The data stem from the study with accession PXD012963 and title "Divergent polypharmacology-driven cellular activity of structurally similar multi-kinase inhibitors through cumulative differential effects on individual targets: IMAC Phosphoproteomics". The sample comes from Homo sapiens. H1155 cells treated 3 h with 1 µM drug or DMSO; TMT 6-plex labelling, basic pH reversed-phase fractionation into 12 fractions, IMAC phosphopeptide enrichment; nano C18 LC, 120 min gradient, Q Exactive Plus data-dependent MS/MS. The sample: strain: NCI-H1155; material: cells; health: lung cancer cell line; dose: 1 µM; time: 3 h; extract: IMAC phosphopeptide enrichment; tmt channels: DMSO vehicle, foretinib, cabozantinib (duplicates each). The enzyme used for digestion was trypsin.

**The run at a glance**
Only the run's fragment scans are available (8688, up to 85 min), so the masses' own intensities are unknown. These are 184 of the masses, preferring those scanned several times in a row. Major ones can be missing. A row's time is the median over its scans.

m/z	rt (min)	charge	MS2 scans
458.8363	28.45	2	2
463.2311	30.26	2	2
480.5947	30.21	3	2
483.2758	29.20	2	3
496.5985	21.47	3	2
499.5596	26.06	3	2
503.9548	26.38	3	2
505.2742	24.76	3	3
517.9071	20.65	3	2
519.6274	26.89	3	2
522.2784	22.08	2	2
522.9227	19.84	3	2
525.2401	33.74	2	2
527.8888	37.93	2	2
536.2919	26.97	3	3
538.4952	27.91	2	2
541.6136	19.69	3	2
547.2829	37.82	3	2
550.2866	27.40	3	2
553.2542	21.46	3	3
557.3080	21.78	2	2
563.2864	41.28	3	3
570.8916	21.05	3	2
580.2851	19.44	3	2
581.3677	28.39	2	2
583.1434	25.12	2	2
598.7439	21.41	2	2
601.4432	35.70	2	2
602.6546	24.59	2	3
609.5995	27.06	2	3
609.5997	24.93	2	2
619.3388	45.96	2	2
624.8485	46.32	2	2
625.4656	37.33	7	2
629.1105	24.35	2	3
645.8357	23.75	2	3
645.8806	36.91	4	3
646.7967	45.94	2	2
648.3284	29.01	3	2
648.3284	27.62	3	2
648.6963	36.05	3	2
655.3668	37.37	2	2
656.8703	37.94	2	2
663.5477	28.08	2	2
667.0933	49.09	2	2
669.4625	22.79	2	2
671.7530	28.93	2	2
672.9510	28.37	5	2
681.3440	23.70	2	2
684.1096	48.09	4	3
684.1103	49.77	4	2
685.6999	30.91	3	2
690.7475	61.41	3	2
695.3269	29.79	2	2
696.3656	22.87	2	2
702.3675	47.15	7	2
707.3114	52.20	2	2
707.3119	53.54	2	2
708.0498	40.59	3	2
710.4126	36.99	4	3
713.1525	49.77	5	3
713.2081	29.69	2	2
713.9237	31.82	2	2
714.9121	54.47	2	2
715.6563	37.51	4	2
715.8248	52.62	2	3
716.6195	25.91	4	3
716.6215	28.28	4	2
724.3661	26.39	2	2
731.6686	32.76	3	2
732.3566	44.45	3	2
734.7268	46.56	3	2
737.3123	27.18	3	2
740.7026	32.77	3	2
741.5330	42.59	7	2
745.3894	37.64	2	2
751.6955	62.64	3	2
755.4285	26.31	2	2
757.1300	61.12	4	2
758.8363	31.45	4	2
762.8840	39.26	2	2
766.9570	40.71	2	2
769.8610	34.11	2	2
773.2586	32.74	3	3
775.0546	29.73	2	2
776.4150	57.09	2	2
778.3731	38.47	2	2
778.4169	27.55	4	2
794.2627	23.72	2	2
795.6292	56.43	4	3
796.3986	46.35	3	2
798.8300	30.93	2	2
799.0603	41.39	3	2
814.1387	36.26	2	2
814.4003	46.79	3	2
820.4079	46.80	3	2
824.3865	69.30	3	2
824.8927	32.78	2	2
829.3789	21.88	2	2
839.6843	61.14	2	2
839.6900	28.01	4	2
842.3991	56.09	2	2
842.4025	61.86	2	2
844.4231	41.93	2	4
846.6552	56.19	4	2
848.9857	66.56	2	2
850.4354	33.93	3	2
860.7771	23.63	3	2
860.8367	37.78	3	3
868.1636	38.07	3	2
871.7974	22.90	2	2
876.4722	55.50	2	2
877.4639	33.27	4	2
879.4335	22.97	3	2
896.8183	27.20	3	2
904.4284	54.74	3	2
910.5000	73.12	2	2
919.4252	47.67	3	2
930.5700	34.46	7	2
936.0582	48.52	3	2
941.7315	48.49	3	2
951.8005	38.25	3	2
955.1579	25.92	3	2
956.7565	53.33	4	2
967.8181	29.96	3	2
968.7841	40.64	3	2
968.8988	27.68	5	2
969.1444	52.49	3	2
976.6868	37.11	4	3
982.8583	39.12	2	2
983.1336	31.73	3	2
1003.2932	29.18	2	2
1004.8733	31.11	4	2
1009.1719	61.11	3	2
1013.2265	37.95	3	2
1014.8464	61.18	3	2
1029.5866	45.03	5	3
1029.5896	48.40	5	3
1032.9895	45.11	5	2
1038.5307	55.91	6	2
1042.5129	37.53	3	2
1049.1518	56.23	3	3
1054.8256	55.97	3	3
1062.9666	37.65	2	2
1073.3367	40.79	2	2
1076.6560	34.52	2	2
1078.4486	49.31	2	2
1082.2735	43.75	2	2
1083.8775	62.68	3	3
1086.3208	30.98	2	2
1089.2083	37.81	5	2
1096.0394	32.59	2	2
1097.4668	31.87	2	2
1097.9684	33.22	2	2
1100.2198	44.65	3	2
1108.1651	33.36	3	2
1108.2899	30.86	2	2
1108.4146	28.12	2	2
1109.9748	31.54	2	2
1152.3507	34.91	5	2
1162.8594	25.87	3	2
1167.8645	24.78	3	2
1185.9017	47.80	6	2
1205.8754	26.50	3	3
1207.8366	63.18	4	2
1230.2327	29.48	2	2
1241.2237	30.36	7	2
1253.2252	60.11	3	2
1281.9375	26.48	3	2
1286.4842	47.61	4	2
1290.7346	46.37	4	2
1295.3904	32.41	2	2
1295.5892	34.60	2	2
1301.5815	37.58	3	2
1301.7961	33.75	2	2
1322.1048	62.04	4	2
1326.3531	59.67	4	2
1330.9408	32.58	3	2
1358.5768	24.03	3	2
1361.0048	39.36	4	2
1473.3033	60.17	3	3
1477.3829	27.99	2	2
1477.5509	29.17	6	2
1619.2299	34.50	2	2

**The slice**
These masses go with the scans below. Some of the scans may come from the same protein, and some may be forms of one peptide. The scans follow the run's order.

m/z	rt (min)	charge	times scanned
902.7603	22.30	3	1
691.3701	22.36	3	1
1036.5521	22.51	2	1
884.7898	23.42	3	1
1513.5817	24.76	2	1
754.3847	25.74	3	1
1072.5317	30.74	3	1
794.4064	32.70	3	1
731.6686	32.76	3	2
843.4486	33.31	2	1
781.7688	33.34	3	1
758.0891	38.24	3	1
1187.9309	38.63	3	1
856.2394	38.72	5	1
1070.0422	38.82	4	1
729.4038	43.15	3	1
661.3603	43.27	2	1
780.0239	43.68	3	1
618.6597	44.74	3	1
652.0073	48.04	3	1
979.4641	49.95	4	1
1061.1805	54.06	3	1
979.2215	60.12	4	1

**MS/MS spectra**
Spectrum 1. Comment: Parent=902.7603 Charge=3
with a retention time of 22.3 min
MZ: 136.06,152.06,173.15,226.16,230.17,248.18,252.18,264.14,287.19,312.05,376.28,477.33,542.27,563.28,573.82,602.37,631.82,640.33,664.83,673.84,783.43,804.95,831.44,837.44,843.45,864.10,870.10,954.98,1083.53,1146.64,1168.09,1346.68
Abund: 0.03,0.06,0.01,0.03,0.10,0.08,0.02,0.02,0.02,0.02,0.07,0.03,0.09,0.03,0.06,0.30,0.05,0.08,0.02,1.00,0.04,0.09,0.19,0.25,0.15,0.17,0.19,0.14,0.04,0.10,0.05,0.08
Sequence: (tmt)-GHTDTEGRPPS(ph)PPPTST(ph)PEK(tmt)
Assignment confidence: 0.60
Other contenders: (tmt)-GHTDTEGRPPS(ph)PPPTS(ph)TPEK(tmt), probability 0.20; (tmt)-GHTDTEGRPPS(ph)PPPT(ph)STPEK(tmt), probability 0.10
The site of the modification is ambiguous.
Fragment matches for the first candidate:
230.17 → cleaved tag
287.19 → b1
376.28 → y1
542.27 → b8^2
602.37 → y3
631.82 → y9^2
640.33 → b4
673.84 → b11-H3PO4^2
870.10 → prec-H3PO4^3
1083.53 → b8
1346.68 → b11-H3PO4

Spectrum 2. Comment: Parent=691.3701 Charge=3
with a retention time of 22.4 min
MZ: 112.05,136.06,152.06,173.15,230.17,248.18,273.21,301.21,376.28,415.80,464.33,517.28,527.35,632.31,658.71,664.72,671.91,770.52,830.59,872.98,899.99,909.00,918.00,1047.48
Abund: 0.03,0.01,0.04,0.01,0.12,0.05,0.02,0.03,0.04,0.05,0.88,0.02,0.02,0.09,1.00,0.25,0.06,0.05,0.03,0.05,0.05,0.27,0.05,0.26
Sequence: (tmt)-ASEDTTSGS(ph)PPK(tmt)K(tmt)
Assignment confidence: 0.95
Fragment matches:
230.17 → cleaved tag
273.21 → a1
301.21 → b1
376.28 → y1
415.80 → y3^2
464.33 → y4^2
517.28 → b3
527.35 → y6-H3PO4^2
632.31 → b4
658.71 → prec-H3PO4^3
671.91 → y9-H3PO4^2
830.59 → y3
1047.48 → b9-H3PO4

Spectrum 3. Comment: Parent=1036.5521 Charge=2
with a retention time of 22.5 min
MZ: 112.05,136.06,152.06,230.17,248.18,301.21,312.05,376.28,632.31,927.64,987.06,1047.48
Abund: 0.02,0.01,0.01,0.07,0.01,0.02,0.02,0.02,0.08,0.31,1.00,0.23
The same neutral mass as scan 2, at another charge and at about the same time. Shared peaks include scan 2's b1, b4 and y1.
Sequence: (tmt)-ASEDTTSGS(ph)PPK(tmt)K(tmt)
Assignment confidence: 0.80
Other contenders: (tmt)-ASEDTTS(ph)GSPPK(tmt)K(tmt), probability 0.05; something else, probability 0.15
The site of the modification is ambiguous.
Fragment matches for the first candidate:
301.21 → b1
376.28 → y1
632.31 → b4
927.64 → y4
1047.48 → b9-H3PO4

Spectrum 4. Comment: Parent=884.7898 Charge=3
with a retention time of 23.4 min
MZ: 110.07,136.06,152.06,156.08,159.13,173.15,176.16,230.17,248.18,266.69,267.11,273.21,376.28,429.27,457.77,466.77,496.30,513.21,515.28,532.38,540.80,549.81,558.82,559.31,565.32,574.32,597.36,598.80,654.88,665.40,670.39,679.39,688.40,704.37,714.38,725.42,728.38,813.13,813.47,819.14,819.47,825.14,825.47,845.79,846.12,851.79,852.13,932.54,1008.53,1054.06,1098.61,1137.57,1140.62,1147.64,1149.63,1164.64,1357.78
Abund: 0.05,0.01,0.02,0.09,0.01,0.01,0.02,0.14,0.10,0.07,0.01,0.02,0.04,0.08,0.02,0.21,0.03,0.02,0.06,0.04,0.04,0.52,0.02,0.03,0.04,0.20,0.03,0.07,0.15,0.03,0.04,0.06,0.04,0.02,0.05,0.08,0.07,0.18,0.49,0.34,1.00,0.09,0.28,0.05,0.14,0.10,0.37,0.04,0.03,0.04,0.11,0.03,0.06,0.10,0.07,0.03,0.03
Sequence: (tmt)-TSSK(tmt)ESS(ph)PIPS(ph)PTSDRK(tmt) isolated at M+1
Assignment confidence: 0.70
Other contenders: (tmt)-TSSK(tmt)ES(ph)SPIPS(ph)PTSDRK(tmt) isolated at M+1, probability 0.05; something else, probability 0.25
The site of the modification is ambiguous.
Fragment matches for the first candidate:
230.17 → cleaved tag
266.69 → y2^2
376.28 → y1
457.77 → y6-H2O^2
466.77 → y6^2
496.30 → b5^2
532.38 → y2
549.81 → y8-H3PO4^2
574.32 → b7-H3PO4^2
598.80 → y8^2
654.88 → y10-H3PO4^2
679.39 → b9-H3PO4^2
728.38 → b9^2
851.79 → prec-H3PO4^3
852.13 → prec-H3PO4^3 isotope
932.54 → y6
1098.61 → y8-H3PO4
1147.64 → b7-H3PO4
1357.78 → b9-H3PO4

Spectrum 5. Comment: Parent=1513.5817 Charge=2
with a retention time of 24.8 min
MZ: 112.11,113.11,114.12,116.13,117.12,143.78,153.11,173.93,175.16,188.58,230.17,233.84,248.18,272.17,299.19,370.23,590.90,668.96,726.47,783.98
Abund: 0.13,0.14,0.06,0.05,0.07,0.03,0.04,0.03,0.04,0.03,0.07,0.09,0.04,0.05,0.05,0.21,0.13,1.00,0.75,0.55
Sequence: not identified

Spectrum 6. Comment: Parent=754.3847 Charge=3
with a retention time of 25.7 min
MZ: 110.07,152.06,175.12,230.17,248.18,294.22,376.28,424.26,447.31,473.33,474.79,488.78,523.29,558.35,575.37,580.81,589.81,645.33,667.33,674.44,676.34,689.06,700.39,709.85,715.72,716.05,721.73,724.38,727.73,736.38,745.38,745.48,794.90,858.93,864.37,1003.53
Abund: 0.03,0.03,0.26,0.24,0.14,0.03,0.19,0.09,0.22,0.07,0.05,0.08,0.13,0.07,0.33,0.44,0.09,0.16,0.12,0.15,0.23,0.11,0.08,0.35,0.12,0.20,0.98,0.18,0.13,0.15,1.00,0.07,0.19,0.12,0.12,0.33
Sequence: (tmt)-K(tmt)MEES(ph)DEEAVQAK(tmt)
Assignment confidence: 0.99
Fragment matches:
230.17 → cleaved tag
294.22 → b1^2
376.28 → y1
424.26 → b3^2
447.31 → y2
488.78 → b4^2
523.29 → b5-H3PO4^2
558.35 → y3-NH3
575.37 → y3
580.81 → b6-H3PO4^2
645.33 → b7-H3PO4^2
674.44 → y4
709.85 → b8-H3PO4^2
721.73 → prec-H3PO4^3
745.38 → b9-H3PO4^2
745.48 → y5
794.90 → b10-H3PO4^2
858.93 → b11-H3PO4^2

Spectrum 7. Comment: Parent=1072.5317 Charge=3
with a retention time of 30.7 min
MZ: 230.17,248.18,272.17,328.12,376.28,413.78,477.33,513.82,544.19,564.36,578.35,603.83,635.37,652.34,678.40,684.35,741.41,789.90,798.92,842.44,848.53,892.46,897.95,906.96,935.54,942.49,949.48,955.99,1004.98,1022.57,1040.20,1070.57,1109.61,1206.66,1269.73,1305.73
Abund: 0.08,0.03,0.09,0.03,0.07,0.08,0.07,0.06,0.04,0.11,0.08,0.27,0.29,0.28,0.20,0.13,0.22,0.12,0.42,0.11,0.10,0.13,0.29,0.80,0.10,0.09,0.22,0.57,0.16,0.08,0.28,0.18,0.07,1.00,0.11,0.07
Sequence: (tmt)-GK(tmt)LS(ph)AEENPDDSEVPSSSGINSTK(tmt)
Assignment confidence: 0.99
Fragment matches:
230.17 → cleaved tag
328.12 → PDD internal
376.28 → y1
413.78 → b4-H3PO4^2
477.33 → y2
513.82 → b6-H3PO4^2
544.19 → PDDSE internal
564.36 → y3
578.35 → b7-H3PO4^2
603.83 → y10^2
635.37 → b8-H3PO4^2
678.40 → y4
684.35 → b8^2
741.41 → b10-H3PO4^2
798.92 → b11-H3PO4^2
842.44 → b12-H3PO4^2
906.96 → b13-H3PO4^2
935.54 → y7
1022.57 → y8
1109.61 → y9
1206.66 → y10
1269.73 → b8-H3PO4
1305.73 → y11

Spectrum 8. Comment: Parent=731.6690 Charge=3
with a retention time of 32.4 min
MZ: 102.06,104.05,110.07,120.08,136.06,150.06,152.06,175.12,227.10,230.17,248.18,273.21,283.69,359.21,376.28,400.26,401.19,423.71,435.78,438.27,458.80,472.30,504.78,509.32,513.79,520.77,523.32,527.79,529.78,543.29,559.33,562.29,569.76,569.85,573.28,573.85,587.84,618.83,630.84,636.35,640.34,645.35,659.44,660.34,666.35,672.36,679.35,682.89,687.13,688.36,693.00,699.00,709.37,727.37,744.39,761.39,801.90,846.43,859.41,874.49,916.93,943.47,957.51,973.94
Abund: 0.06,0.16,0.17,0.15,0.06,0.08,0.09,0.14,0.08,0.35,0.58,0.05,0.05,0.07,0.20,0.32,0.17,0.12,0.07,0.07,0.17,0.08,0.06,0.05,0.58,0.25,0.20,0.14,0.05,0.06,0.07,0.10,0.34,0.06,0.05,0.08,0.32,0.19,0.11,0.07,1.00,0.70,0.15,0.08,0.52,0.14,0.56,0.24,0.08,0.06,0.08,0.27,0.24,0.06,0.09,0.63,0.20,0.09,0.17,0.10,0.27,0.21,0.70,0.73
Sequence: (tmt)-LESSDLT(ph)PPHS(ph)PPPSSR
Assignment confidence: 0.99
Fragment matches:
102.06 → immonium E
110.07 → immonium H
175.12 → y1
230.17 → cleaved tag
423.71 → y8-H3PO4^2
472.30 → b2
520.77 → y10-H3PO4^2
543.29 → y5
559.33 → b3
569.76 → y10^2
640.34 → y6
709.37 → y7-H3PO4
761.39 → b5
846.43 → y8-H3PO4
943.47 → y9-H3PO4
957.51 → b7-H3PO4

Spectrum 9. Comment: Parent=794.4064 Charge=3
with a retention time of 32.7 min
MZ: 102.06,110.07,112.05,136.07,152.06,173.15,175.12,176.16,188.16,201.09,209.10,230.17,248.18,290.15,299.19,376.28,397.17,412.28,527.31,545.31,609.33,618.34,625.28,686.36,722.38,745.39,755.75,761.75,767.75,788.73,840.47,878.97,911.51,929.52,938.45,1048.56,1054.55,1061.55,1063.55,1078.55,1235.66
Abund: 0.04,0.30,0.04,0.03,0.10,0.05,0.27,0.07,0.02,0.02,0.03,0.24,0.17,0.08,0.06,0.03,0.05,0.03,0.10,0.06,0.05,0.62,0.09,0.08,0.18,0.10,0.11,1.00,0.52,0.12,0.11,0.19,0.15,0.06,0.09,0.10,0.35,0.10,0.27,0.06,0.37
Sequence: (tmt)-S(ph)LDIAEAHPQFSK(tmt)EDR
Assignment confidence: 0.99
Fragment matches:
102.06 → immonium E
110.07 → immonium H
175.12 → y1
201.09 → AE internal
209.10 → AH internal
230.17 → cleaved tag
290.15 → y2
397.17 → b1
412.28 → b2-H3PO4
527.31 → b3-H3PO4
609.33 → y8-H2O^2
618.34 → y8^2
625.28 → b3
722.38 → y10^2
761.75 → prec-H3PO4^3
788.73 → prec-NH3^3
840.47 → b6-H3PO4
878.97 → y13^2
911.51 → b7-H3PO4
938.45 → b6
1048.56 → b8-H3PO4
1235.66 → y8

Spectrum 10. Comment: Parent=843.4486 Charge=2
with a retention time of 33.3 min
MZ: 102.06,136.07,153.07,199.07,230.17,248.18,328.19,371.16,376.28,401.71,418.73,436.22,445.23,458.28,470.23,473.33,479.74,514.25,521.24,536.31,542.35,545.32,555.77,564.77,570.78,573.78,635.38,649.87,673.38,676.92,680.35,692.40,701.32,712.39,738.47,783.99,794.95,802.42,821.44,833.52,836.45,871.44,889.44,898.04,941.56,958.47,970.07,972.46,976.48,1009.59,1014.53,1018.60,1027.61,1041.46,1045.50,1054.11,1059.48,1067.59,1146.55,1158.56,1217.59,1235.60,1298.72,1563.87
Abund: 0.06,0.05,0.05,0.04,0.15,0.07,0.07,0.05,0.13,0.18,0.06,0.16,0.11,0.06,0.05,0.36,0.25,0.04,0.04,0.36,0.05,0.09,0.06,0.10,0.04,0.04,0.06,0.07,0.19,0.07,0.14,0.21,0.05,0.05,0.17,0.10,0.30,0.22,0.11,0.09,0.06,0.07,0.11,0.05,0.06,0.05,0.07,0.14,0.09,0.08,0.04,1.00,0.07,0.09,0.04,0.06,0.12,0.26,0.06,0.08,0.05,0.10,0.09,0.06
Sequence: (tmt)-DLSQS(ph)SNLRK(tmt)
Assignment confidence: 0.45
Other contenders: (tmt)-DLSQSS(ph)NLRK(tmt), probability 0.45
The site of the modification is ambiguous.
Fragment matches for the first candidate:
230.17 → cleaved tag
376.28 → y1
458.28 → b2
545.32 → b3
673.38 → b4
1041.46 → b7

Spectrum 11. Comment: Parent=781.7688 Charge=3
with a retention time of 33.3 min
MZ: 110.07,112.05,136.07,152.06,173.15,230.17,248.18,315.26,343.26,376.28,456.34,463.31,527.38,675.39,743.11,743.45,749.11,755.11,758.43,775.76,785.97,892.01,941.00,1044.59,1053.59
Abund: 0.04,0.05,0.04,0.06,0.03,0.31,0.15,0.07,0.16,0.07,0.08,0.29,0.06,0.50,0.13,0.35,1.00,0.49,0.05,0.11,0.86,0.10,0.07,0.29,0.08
Sequence: (tmt)-ILATDVSSK(tmt)NT(ph)PDSK(tmt)
Assignment confidence: 0.90
Other contenders: (tmt)-ILATDVS(ph)SK(tmt)NTPDSK(tmt), probability 0.05
The site of the modification is ambiguous.
Fragment matches for the first candidate:
230.17 → cleaved tag
315.26 → a1
343.26 → b1
376.28 → y1
456.34 → b2
463.31 → y2
527.38 → b3
675.39 → y4
749.11 → prec-H3PO4^3
758.43 → y5-H3PO4
775.76 → prec-H2O^3
785.97 → b11-H3PO4^2
892.01 → b13-H3PO4^2
941.00 → b13^2

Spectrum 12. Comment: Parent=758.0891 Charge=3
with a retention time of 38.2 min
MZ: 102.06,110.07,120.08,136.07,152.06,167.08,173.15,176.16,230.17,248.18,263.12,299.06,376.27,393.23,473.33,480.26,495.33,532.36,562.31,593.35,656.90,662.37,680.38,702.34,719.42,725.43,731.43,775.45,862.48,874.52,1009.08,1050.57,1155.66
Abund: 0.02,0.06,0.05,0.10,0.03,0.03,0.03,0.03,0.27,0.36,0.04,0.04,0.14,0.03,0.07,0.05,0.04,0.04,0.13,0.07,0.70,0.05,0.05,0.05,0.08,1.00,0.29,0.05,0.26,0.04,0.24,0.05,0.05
Sequence: (tmt)-YSISLS(ph)PPEQQK(tmt)K(tmt)
Assignment confidence: 0.95
Fragment matches:
102.06 → immonium E
136.07 → immonium Y
230.17 → cleaved tag
376.27 → y1
393.23 → b1
480.26 → b2
495.33 → y4^2
593.35 → b3
656.90 → y7^2
662.37 → b4-H2O
680.38 → b4
725.43 → prec-H3PO4^3
775.45 → b5-H2O
862.48 → b6-H3PO4

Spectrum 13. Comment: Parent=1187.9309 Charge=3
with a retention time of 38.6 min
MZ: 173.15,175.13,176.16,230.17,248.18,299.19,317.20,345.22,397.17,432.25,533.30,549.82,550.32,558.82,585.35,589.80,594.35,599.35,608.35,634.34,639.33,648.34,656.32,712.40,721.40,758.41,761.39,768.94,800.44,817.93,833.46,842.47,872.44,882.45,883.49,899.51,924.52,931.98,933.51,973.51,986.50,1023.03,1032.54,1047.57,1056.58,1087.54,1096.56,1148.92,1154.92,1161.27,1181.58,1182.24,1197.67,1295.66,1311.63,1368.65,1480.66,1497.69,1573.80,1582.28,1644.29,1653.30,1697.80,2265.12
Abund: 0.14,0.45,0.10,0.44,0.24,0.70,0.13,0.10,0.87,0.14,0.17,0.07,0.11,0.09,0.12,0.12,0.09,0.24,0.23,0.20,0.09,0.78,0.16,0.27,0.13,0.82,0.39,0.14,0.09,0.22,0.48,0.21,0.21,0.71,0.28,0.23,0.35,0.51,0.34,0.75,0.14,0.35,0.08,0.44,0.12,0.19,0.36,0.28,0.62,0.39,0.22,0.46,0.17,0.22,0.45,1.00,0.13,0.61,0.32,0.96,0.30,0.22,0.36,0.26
Sequence: (tmt)-S(ph)PGSNSK(tmt)VPEIEVTVEGPNNNNPQTSAVR isolated at M+2
Assignment confidence: 0.95
Fragment matches:
230.17 → cleaved tag
345.22 → y3
397.17 → b1
432.25 → y4
533.30 → y5
549.82 → b7-H3PO4^2
550.32 → b7-H3PO4^2 isotope
589.80 → b7-H2O^2
599.35 → b8-H3PO4^2
639.33 → b8-H2O^2
648.34 → b8^2
656.32 → y12^2
712.40 → b10-H3PO4^2
758.41 → y7
761.39 → b10^2
768.94 → b11-H3PO4^2
800.44 → PGSNSK(tmt) internal
817.93 → b11^2
833.46 → b12-H3PO4^2
872.44 → y8
882.45 → b12^2
931.98 → b13^2
933.51 → b14-H3PO4^2
973.51 → b14-H2O^2
986.50 → y9
1023.03 → b15-H2O^2
1047.57 → b16-H3PO4^2
1096.56 → b16^2
1181.58 → prec-NH3^3
1295.66 → b8
1311.63 → y12
1368.65 → y13
1480.66 → y14-NH3
1497.69 → y14
1573.80 → y28-NH3^2
1697.80 → y16
2265.12 → y21

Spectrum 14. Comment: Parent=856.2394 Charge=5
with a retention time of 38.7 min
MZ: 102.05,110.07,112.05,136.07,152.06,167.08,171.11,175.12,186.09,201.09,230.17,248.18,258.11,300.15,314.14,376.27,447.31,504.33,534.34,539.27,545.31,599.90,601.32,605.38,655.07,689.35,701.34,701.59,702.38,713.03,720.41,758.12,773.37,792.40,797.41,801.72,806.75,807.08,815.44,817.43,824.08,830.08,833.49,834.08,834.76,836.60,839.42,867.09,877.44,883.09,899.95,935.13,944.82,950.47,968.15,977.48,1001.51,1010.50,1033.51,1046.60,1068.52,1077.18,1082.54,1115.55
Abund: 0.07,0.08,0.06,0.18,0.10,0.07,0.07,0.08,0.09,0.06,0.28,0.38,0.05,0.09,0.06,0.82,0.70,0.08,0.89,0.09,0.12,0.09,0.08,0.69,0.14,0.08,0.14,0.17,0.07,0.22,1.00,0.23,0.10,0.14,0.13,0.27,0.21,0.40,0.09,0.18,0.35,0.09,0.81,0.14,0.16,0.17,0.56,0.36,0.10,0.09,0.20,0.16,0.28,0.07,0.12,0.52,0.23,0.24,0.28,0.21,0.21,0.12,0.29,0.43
Sequence: (tmt)-SLDGAAAVDSADRSPRPTS(ph)APAITQGQVAEGGVLDASAK(tmt) isolated at M+2
Assignment confidence: 0.25
Other contenders: (tmt)-SLDGAAAVDSADRS(ph)PRPTSAPAITQGQVAEGGVLDASAK(tmt) isolated at M+2, probability 0.20; (tmt)-SLDGAAAVDS(ph)ADRSPRPTSAPAITQGQVAEGGVLDASAK(tmt) isolated at M+2, probability 0.20; (tmt)-SLDGAAAVDSADRSPRPTSAPAIT(ph)QGQVAEGGVLDASAK(tmt) isolated at M+2, probability 0.10; something else, probability 0.25
The site of the modification is ambiguous.
Fragment matches for the first candidate:
102.05 → immonium E
171.11 → AV internal
186.09 → QG internal
201.09 → AE internal
230.17 → cleaved tag
258.11 → AEG internal
300.15 → VAE internal
314.14 → QGQ internal
376.27 → y1
447.31 → y2
534.34 → y3
545.31 → b3
605.38 → y4
720.41 → y5
801.72 → b22^3
815.44 → b7
833.49 → y6
839.42 → b23^3
977.48 → b27^3
1010.50 → b28^3
1046.60 → y9
1077.18 → b30^3

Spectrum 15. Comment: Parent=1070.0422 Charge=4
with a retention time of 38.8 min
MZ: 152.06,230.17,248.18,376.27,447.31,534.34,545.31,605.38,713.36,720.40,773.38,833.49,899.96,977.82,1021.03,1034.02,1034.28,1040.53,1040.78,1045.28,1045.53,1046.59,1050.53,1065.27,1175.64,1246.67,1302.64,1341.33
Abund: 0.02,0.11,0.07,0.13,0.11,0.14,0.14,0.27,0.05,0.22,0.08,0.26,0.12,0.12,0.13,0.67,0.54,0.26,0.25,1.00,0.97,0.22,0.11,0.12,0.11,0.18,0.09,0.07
Sequence: (tmt)-SLDGAAAVDSADRSPRPTS(ph)APAITQGQVAEGGVLDASAK(tmt) isolated at M+2
Assignment confidence: 0.35
Other contenders: (tmt)-SLDGAAAVDSADRSPRPTSAPAIT(ph)QGQVAEGGVLDASAK(tmt) isolated at M+2, probability 0.15; (tmt)-SLDGAAAVDSADRSPRPT(ph)SAPAITQGQVAEGGVLDASAK(tmt) isolated at M+2, probability 0.15; (tmt)-SLDGAAAVDSADRS(ph)PRPTSAPAITQGQVAEGGVLDASAK(tmt) isolated at M+2, probability 0.10; something else, probability 0.25
The site of the modification is ambiguous.
Fragment matches for the first candidate:
230.17 → cleaved tag
376.27 → y1
447.31 → y2
534.34 → y3
545.31 → b3
605.38 → y4
720.40 → y5
773.38 → b14^2
833.49 → y6
899.96 → b16^2
1046.59 → y9
1175.64 → y10
1246.67 → y11
1302.64 → b12

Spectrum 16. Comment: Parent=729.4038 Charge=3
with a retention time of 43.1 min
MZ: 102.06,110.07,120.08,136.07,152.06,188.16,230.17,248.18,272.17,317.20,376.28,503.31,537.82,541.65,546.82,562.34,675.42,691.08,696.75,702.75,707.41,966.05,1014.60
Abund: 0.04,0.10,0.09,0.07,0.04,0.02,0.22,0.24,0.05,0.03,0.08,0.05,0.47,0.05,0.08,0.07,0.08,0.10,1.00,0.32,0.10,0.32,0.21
Sequence: (tmt)-SFSPK(tmt)S(ph)PLELGEK(tmt)
Assignment confidence: 0.95
Fragment matches:
102.06 → immonium E
120.08 → immonium F
230.17 → cleaved tag
317.20 → b1
376.28 → y1
503.31 → b5^2
537.82 → b6-H3PO4^2
562.34 → y3
675.42 → y4
696.75 → prec-H3PO4^3
707.41 → b9-H3PO4^2
1014.60 → y7

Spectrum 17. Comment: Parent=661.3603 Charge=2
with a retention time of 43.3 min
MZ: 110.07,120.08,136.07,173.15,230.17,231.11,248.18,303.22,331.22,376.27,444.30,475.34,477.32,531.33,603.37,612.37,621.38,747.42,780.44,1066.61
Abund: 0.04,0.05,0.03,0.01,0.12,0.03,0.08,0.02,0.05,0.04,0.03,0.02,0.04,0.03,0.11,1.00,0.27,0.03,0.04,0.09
Sequence: (tmt)-TLSFS(ph)TK(tmt)
Assignment confidence: 0.95
Fragment matches:
120.08 → immonium F
230.17 → cleaved tag
303.22 → a1
331.22 → b1
376.27 → y1
444.30 → b2
477.32 → y2
531.33 → b3
612.37 → prec-H3PO4^2
747.42 → b5-H3PO4
780.44 → y5-H3PO4

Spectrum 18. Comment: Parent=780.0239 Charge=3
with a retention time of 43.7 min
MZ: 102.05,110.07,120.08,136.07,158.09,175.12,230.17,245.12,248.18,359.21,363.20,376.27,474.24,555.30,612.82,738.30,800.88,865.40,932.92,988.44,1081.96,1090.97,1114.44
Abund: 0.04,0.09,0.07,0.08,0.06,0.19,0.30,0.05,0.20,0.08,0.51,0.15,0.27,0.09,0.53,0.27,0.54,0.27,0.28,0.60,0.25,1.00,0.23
Sequence: (tmt)-EDMFK(tmt)DNFDEMDTSR
Assignment confidence: 0.99
Fragment matches:
102.05 → immonium E
120.08 → immonium F
158.09 → y1-NH3
175.12 → y1
230.17 → cleaved tag
245.12 → y2-NH3
359.21 → b1
363.20 → y3
474.24 → b2
555.30 → b5^2
612.82 → b6^2
738.30 → y6
800.88 → b9^2
865.40 → b10^2
932.92 → y13^2
988.44 → b12^2
1114.44 → y9

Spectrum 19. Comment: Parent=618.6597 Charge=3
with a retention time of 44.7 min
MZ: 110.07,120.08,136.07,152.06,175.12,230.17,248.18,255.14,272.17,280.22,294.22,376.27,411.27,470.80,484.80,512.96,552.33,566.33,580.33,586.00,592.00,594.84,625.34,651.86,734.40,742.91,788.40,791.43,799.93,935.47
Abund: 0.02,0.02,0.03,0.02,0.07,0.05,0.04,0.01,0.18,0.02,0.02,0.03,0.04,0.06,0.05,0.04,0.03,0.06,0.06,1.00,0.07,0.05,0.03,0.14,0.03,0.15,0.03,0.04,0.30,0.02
Sequence: (tmt)-K(tmt)FSFYGNLS(ph)PR
Assignment confidence: 0.99
Fragment matches:
120.08 → immonium F
175.12 → y1
230.17 → cleaved tag
255.14 → y2-NH3
272.17 → y2
294.22 → b1^2
411.27 → b3^2
484.80 → b4^2
566.33 → b5^2
586.00 → prec-H3PO4^3
594.84 → b6^2
625.34 → y6-H3PO4
651.86 → b7^2
742.91 → b9-H3PO4^2
788.40 → y7-H3PO4
935.47 → y8-H3PO4

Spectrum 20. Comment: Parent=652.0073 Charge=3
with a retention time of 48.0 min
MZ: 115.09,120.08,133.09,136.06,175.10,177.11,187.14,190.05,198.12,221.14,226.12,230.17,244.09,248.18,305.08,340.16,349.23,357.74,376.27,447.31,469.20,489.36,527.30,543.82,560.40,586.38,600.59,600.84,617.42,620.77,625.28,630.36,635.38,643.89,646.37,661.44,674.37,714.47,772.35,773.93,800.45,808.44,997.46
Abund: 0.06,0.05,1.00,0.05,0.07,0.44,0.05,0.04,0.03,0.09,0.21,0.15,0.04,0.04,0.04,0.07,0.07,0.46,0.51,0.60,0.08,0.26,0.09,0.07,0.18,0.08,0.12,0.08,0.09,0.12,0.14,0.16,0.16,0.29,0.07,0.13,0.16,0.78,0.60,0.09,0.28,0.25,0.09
Sequence: (tmt)-S(ph)LDFPQNEPQIK(tmt)
Assignment confidence: 0.99
Fragment matches:
120.08 → immonium F
230.17 → cleaved tag
340.16 → PQN internal
349.23 → y4-NH3^2
357.74 → y4^2
376.27 → y1
469.20 → PQNE internal
489.36 → y2
527.30 → b3-H3PO4
617.42 → y3
625.28 → b3
674.37 → b4-H3PO4
714.47 → y4
772.35 → b4
997.46 → b6

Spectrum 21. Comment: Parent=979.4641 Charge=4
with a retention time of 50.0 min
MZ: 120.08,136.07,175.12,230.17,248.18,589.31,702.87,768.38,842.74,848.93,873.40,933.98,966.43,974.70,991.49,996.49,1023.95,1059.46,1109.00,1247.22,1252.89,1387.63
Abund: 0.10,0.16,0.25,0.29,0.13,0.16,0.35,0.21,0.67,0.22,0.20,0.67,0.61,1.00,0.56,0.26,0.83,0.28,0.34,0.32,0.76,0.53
Sequence: (tmt)-NGYGFVEFEDSRDADDAVYELNGK(tmt)ELC(cam)GER isolated at M+2
Assignment confidence: 0.90
Fragment matches:
120.08 → immonium F
136.07 → immonium Y
175.12 → y1
230.17 → cleaved tag
589.31 → y8^2
702.87 → y10^2
768.38 → b5
842.74 → y20^3
848.93 → y12^2
873.40 → b13^2
933.98 → y14^2
966.43 → b15^2
974.70 → prec-NH3^4
991.49 → y15^2
996.49 → b7
1023.95 → b16^2
1059.46 → b17^2
1109.00 → b18^2
1387.63 → b10

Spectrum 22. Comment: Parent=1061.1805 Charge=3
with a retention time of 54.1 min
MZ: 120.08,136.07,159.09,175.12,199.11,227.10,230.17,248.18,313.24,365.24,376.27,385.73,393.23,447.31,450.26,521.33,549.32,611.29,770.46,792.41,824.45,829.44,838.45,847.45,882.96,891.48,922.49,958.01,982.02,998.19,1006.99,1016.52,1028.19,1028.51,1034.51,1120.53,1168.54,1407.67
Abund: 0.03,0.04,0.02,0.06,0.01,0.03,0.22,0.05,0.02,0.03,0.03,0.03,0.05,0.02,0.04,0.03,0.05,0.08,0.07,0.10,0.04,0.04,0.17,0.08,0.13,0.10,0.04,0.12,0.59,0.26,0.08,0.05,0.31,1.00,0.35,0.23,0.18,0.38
Sequence: (tmt)-YGVNEVC(cam)S(ph)PTK(tmt)PAAPFSPESWYR isolated at M+1
Assignment confidence: 0.99
Fragment matches:
120.08 → immonium F
159.09 → immonium W
175.12 → y1
199.11 → PT internal
227.10 → PE internal
230.17 → cleaved tag
365.24 → a1
393.23 → b1
450.26 → b2
521.33 → a3
549.32 → b3
611.29 → y4
792.41 → b5
838.45 → b11-H3PO4^2
882.96 → y13^2
891.48 → b6
922.49 → b13-H3PO4^2
958.01 → b14-H3PO4^2
982.02 → y15^2
1006.99 → b14^2
1016.52 → y16-H3PO4^2
1028.19 → prec-H3PO4^3
1120.53 → b8-H3PO4
1168.54 → y9
1407.67 → y12

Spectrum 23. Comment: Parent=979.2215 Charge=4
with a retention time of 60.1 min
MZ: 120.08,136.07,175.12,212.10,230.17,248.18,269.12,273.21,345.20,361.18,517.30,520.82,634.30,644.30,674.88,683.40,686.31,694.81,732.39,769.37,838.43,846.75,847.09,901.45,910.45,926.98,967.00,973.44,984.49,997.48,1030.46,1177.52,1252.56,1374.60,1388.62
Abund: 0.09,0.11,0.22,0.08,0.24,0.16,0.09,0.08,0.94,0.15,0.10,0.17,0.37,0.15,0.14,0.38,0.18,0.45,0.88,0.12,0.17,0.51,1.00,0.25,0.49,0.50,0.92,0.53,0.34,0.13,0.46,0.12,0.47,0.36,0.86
Sequence: (tmt)-N(deam)GYGFVEFEDSRDADDAVYELNGK(tmt)ELC(cam)GER
Assignment confidence: 0.60
Other contenders: something else, probability 0.40
Fragment matches:
120.08 → immonium F
136.07 → immonium Y
175.12 → y1
230.17 → cleaved tag
345.20 → b1
361.18 → y3
634.30 → y5
769.37 → b5
997.48 → b7
1388.62 → b10

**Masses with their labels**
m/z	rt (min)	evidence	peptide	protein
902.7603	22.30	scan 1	(tmt)-GHTDTEGRPPS(ph)PPPTST(ph)PEK(tmt) (site uncertain)	HSF1
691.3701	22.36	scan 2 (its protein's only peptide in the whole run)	(tmt)-ASEDTTSGS(ph)PPK(tmt)K(tmt)	API5 (rests on one peptide)
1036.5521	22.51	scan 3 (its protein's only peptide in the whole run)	(tmt)-ASEDTTSGS(ph)PPK(tmt)K(tmt) (site uncertain)	API5 (rests on one peptide)
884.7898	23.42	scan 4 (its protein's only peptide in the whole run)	(tmt)-TSSK(tmt)ESS(ph)PIPS(ph)PTSDRK(tmt) isolated at M+1 (uncertain)	SPTBN1, if the peptide is right (rests on one peptide)
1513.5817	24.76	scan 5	unknown	-
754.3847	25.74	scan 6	(tmt)-K(tmt)MEES(ph)DEEAVQAK(tmt)	KDM2A
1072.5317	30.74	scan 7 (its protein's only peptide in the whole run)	(tmt)-GK(tmt)LS(ph)AEENPDDSEVPSSSGINSTK(tmt)	GTF3C3 (rests on one peptide)
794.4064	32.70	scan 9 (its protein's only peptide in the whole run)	(tmt)-S(ph)LDIAEAHPQFSK(tmt)EDR	BRSK2 (rests on one peptide)
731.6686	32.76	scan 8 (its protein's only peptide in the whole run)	(tmt)-LESSDLT(ph)PPHS(ph)PPPSSR	PLEKHG2 (rests on one peptide)
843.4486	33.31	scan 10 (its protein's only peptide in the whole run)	(tmt)-DLSQS(ph)SNLRK(tmt) (site uncertain)	ZNF267 (rests on one peptide)
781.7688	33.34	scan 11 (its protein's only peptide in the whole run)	(tmt)-ILATDVSSK(tmt)NT(ph)PDSK(tmt) (site uncertain)	CENPC (rests on one peptide)
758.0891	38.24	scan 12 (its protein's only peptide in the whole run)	(tmt)-YSISLS(ph)PPEQQK(tmt)K(tmt)	ACAP2 (rests on one peptide)
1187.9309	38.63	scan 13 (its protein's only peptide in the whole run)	(tmt)-S(ph)PGSNSK(tmt)VPEIEVTVEGPNNNNPQTSAVR isolated at M+2	GTF2I (rests on one peptide)
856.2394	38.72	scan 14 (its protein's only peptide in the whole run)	(tmt)-SLDGAAAVDSADRSPRPTS(ph)APAITQGQVAEGGVLDASAK(tmt) isolated at M+2 (only a guess)	EPB41, if the peptide is right (rests on one peptide)
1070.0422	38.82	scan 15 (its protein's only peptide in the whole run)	(tmt)-SLDGAAAVDSADRSPRPTS(ph)APAITQGQVAEGGVLDASAK(tmt) isolated at M+2 (only a guess)	EPB41, if the peptide is right (rests on one peptide)
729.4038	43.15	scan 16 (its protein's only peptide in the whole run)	(tmt)-SFSPK(tmt)S(ph)PLELGEK(tmt)	NAB2 (rests on one peptide)
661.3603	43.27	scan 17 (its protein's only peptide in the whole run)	(tmt)-TLSFS(ph)TK(tmt)	KIF26B (rests on one peptide)
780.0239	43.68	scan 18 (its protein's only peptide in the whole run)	(tmt)-EDMFK(tmt)DNFDEMDTSR	TUBG1 (rests on one peptide)
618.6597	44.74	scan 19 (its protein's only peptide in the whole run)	(tmt)-K(tmt)FSFYGNLS(ph)PR	SIPA1L2 (rests on one peptide)
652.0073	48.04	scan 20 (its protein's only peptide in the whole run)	(tmt)-S(ph)LDFPQNEPQIK(tmt)	SRFBP1 (rests on one peptide)
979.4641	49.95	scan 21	(tmt)-NGYGFVEFEDSRDADDAVYELNGK(tmt)ELC(cam)GER isolated at M+2	SRSF6
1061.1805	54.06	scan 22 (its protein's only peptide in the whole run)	(tmt)-YGVNEVC(cam)S(ph)PTK(tmt)PAAPFSPESWYR isolated at M+1	KIF26B (rests on one peptide)
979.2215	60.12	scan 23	(tmt)-N(deam)GYGFVEFEDSRDADDAVYELNGK(tmt)ELC(cam)GER (uncertain)	SRSF6, if the peptide is right

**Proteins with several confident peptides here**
- Scans 17 and 22: 2 peptides of Kinesin-like protein KIF26B (KIF26B, Q2KJY2). These scans cover residues 20-42 and 1755-1761 of its 2108 residues.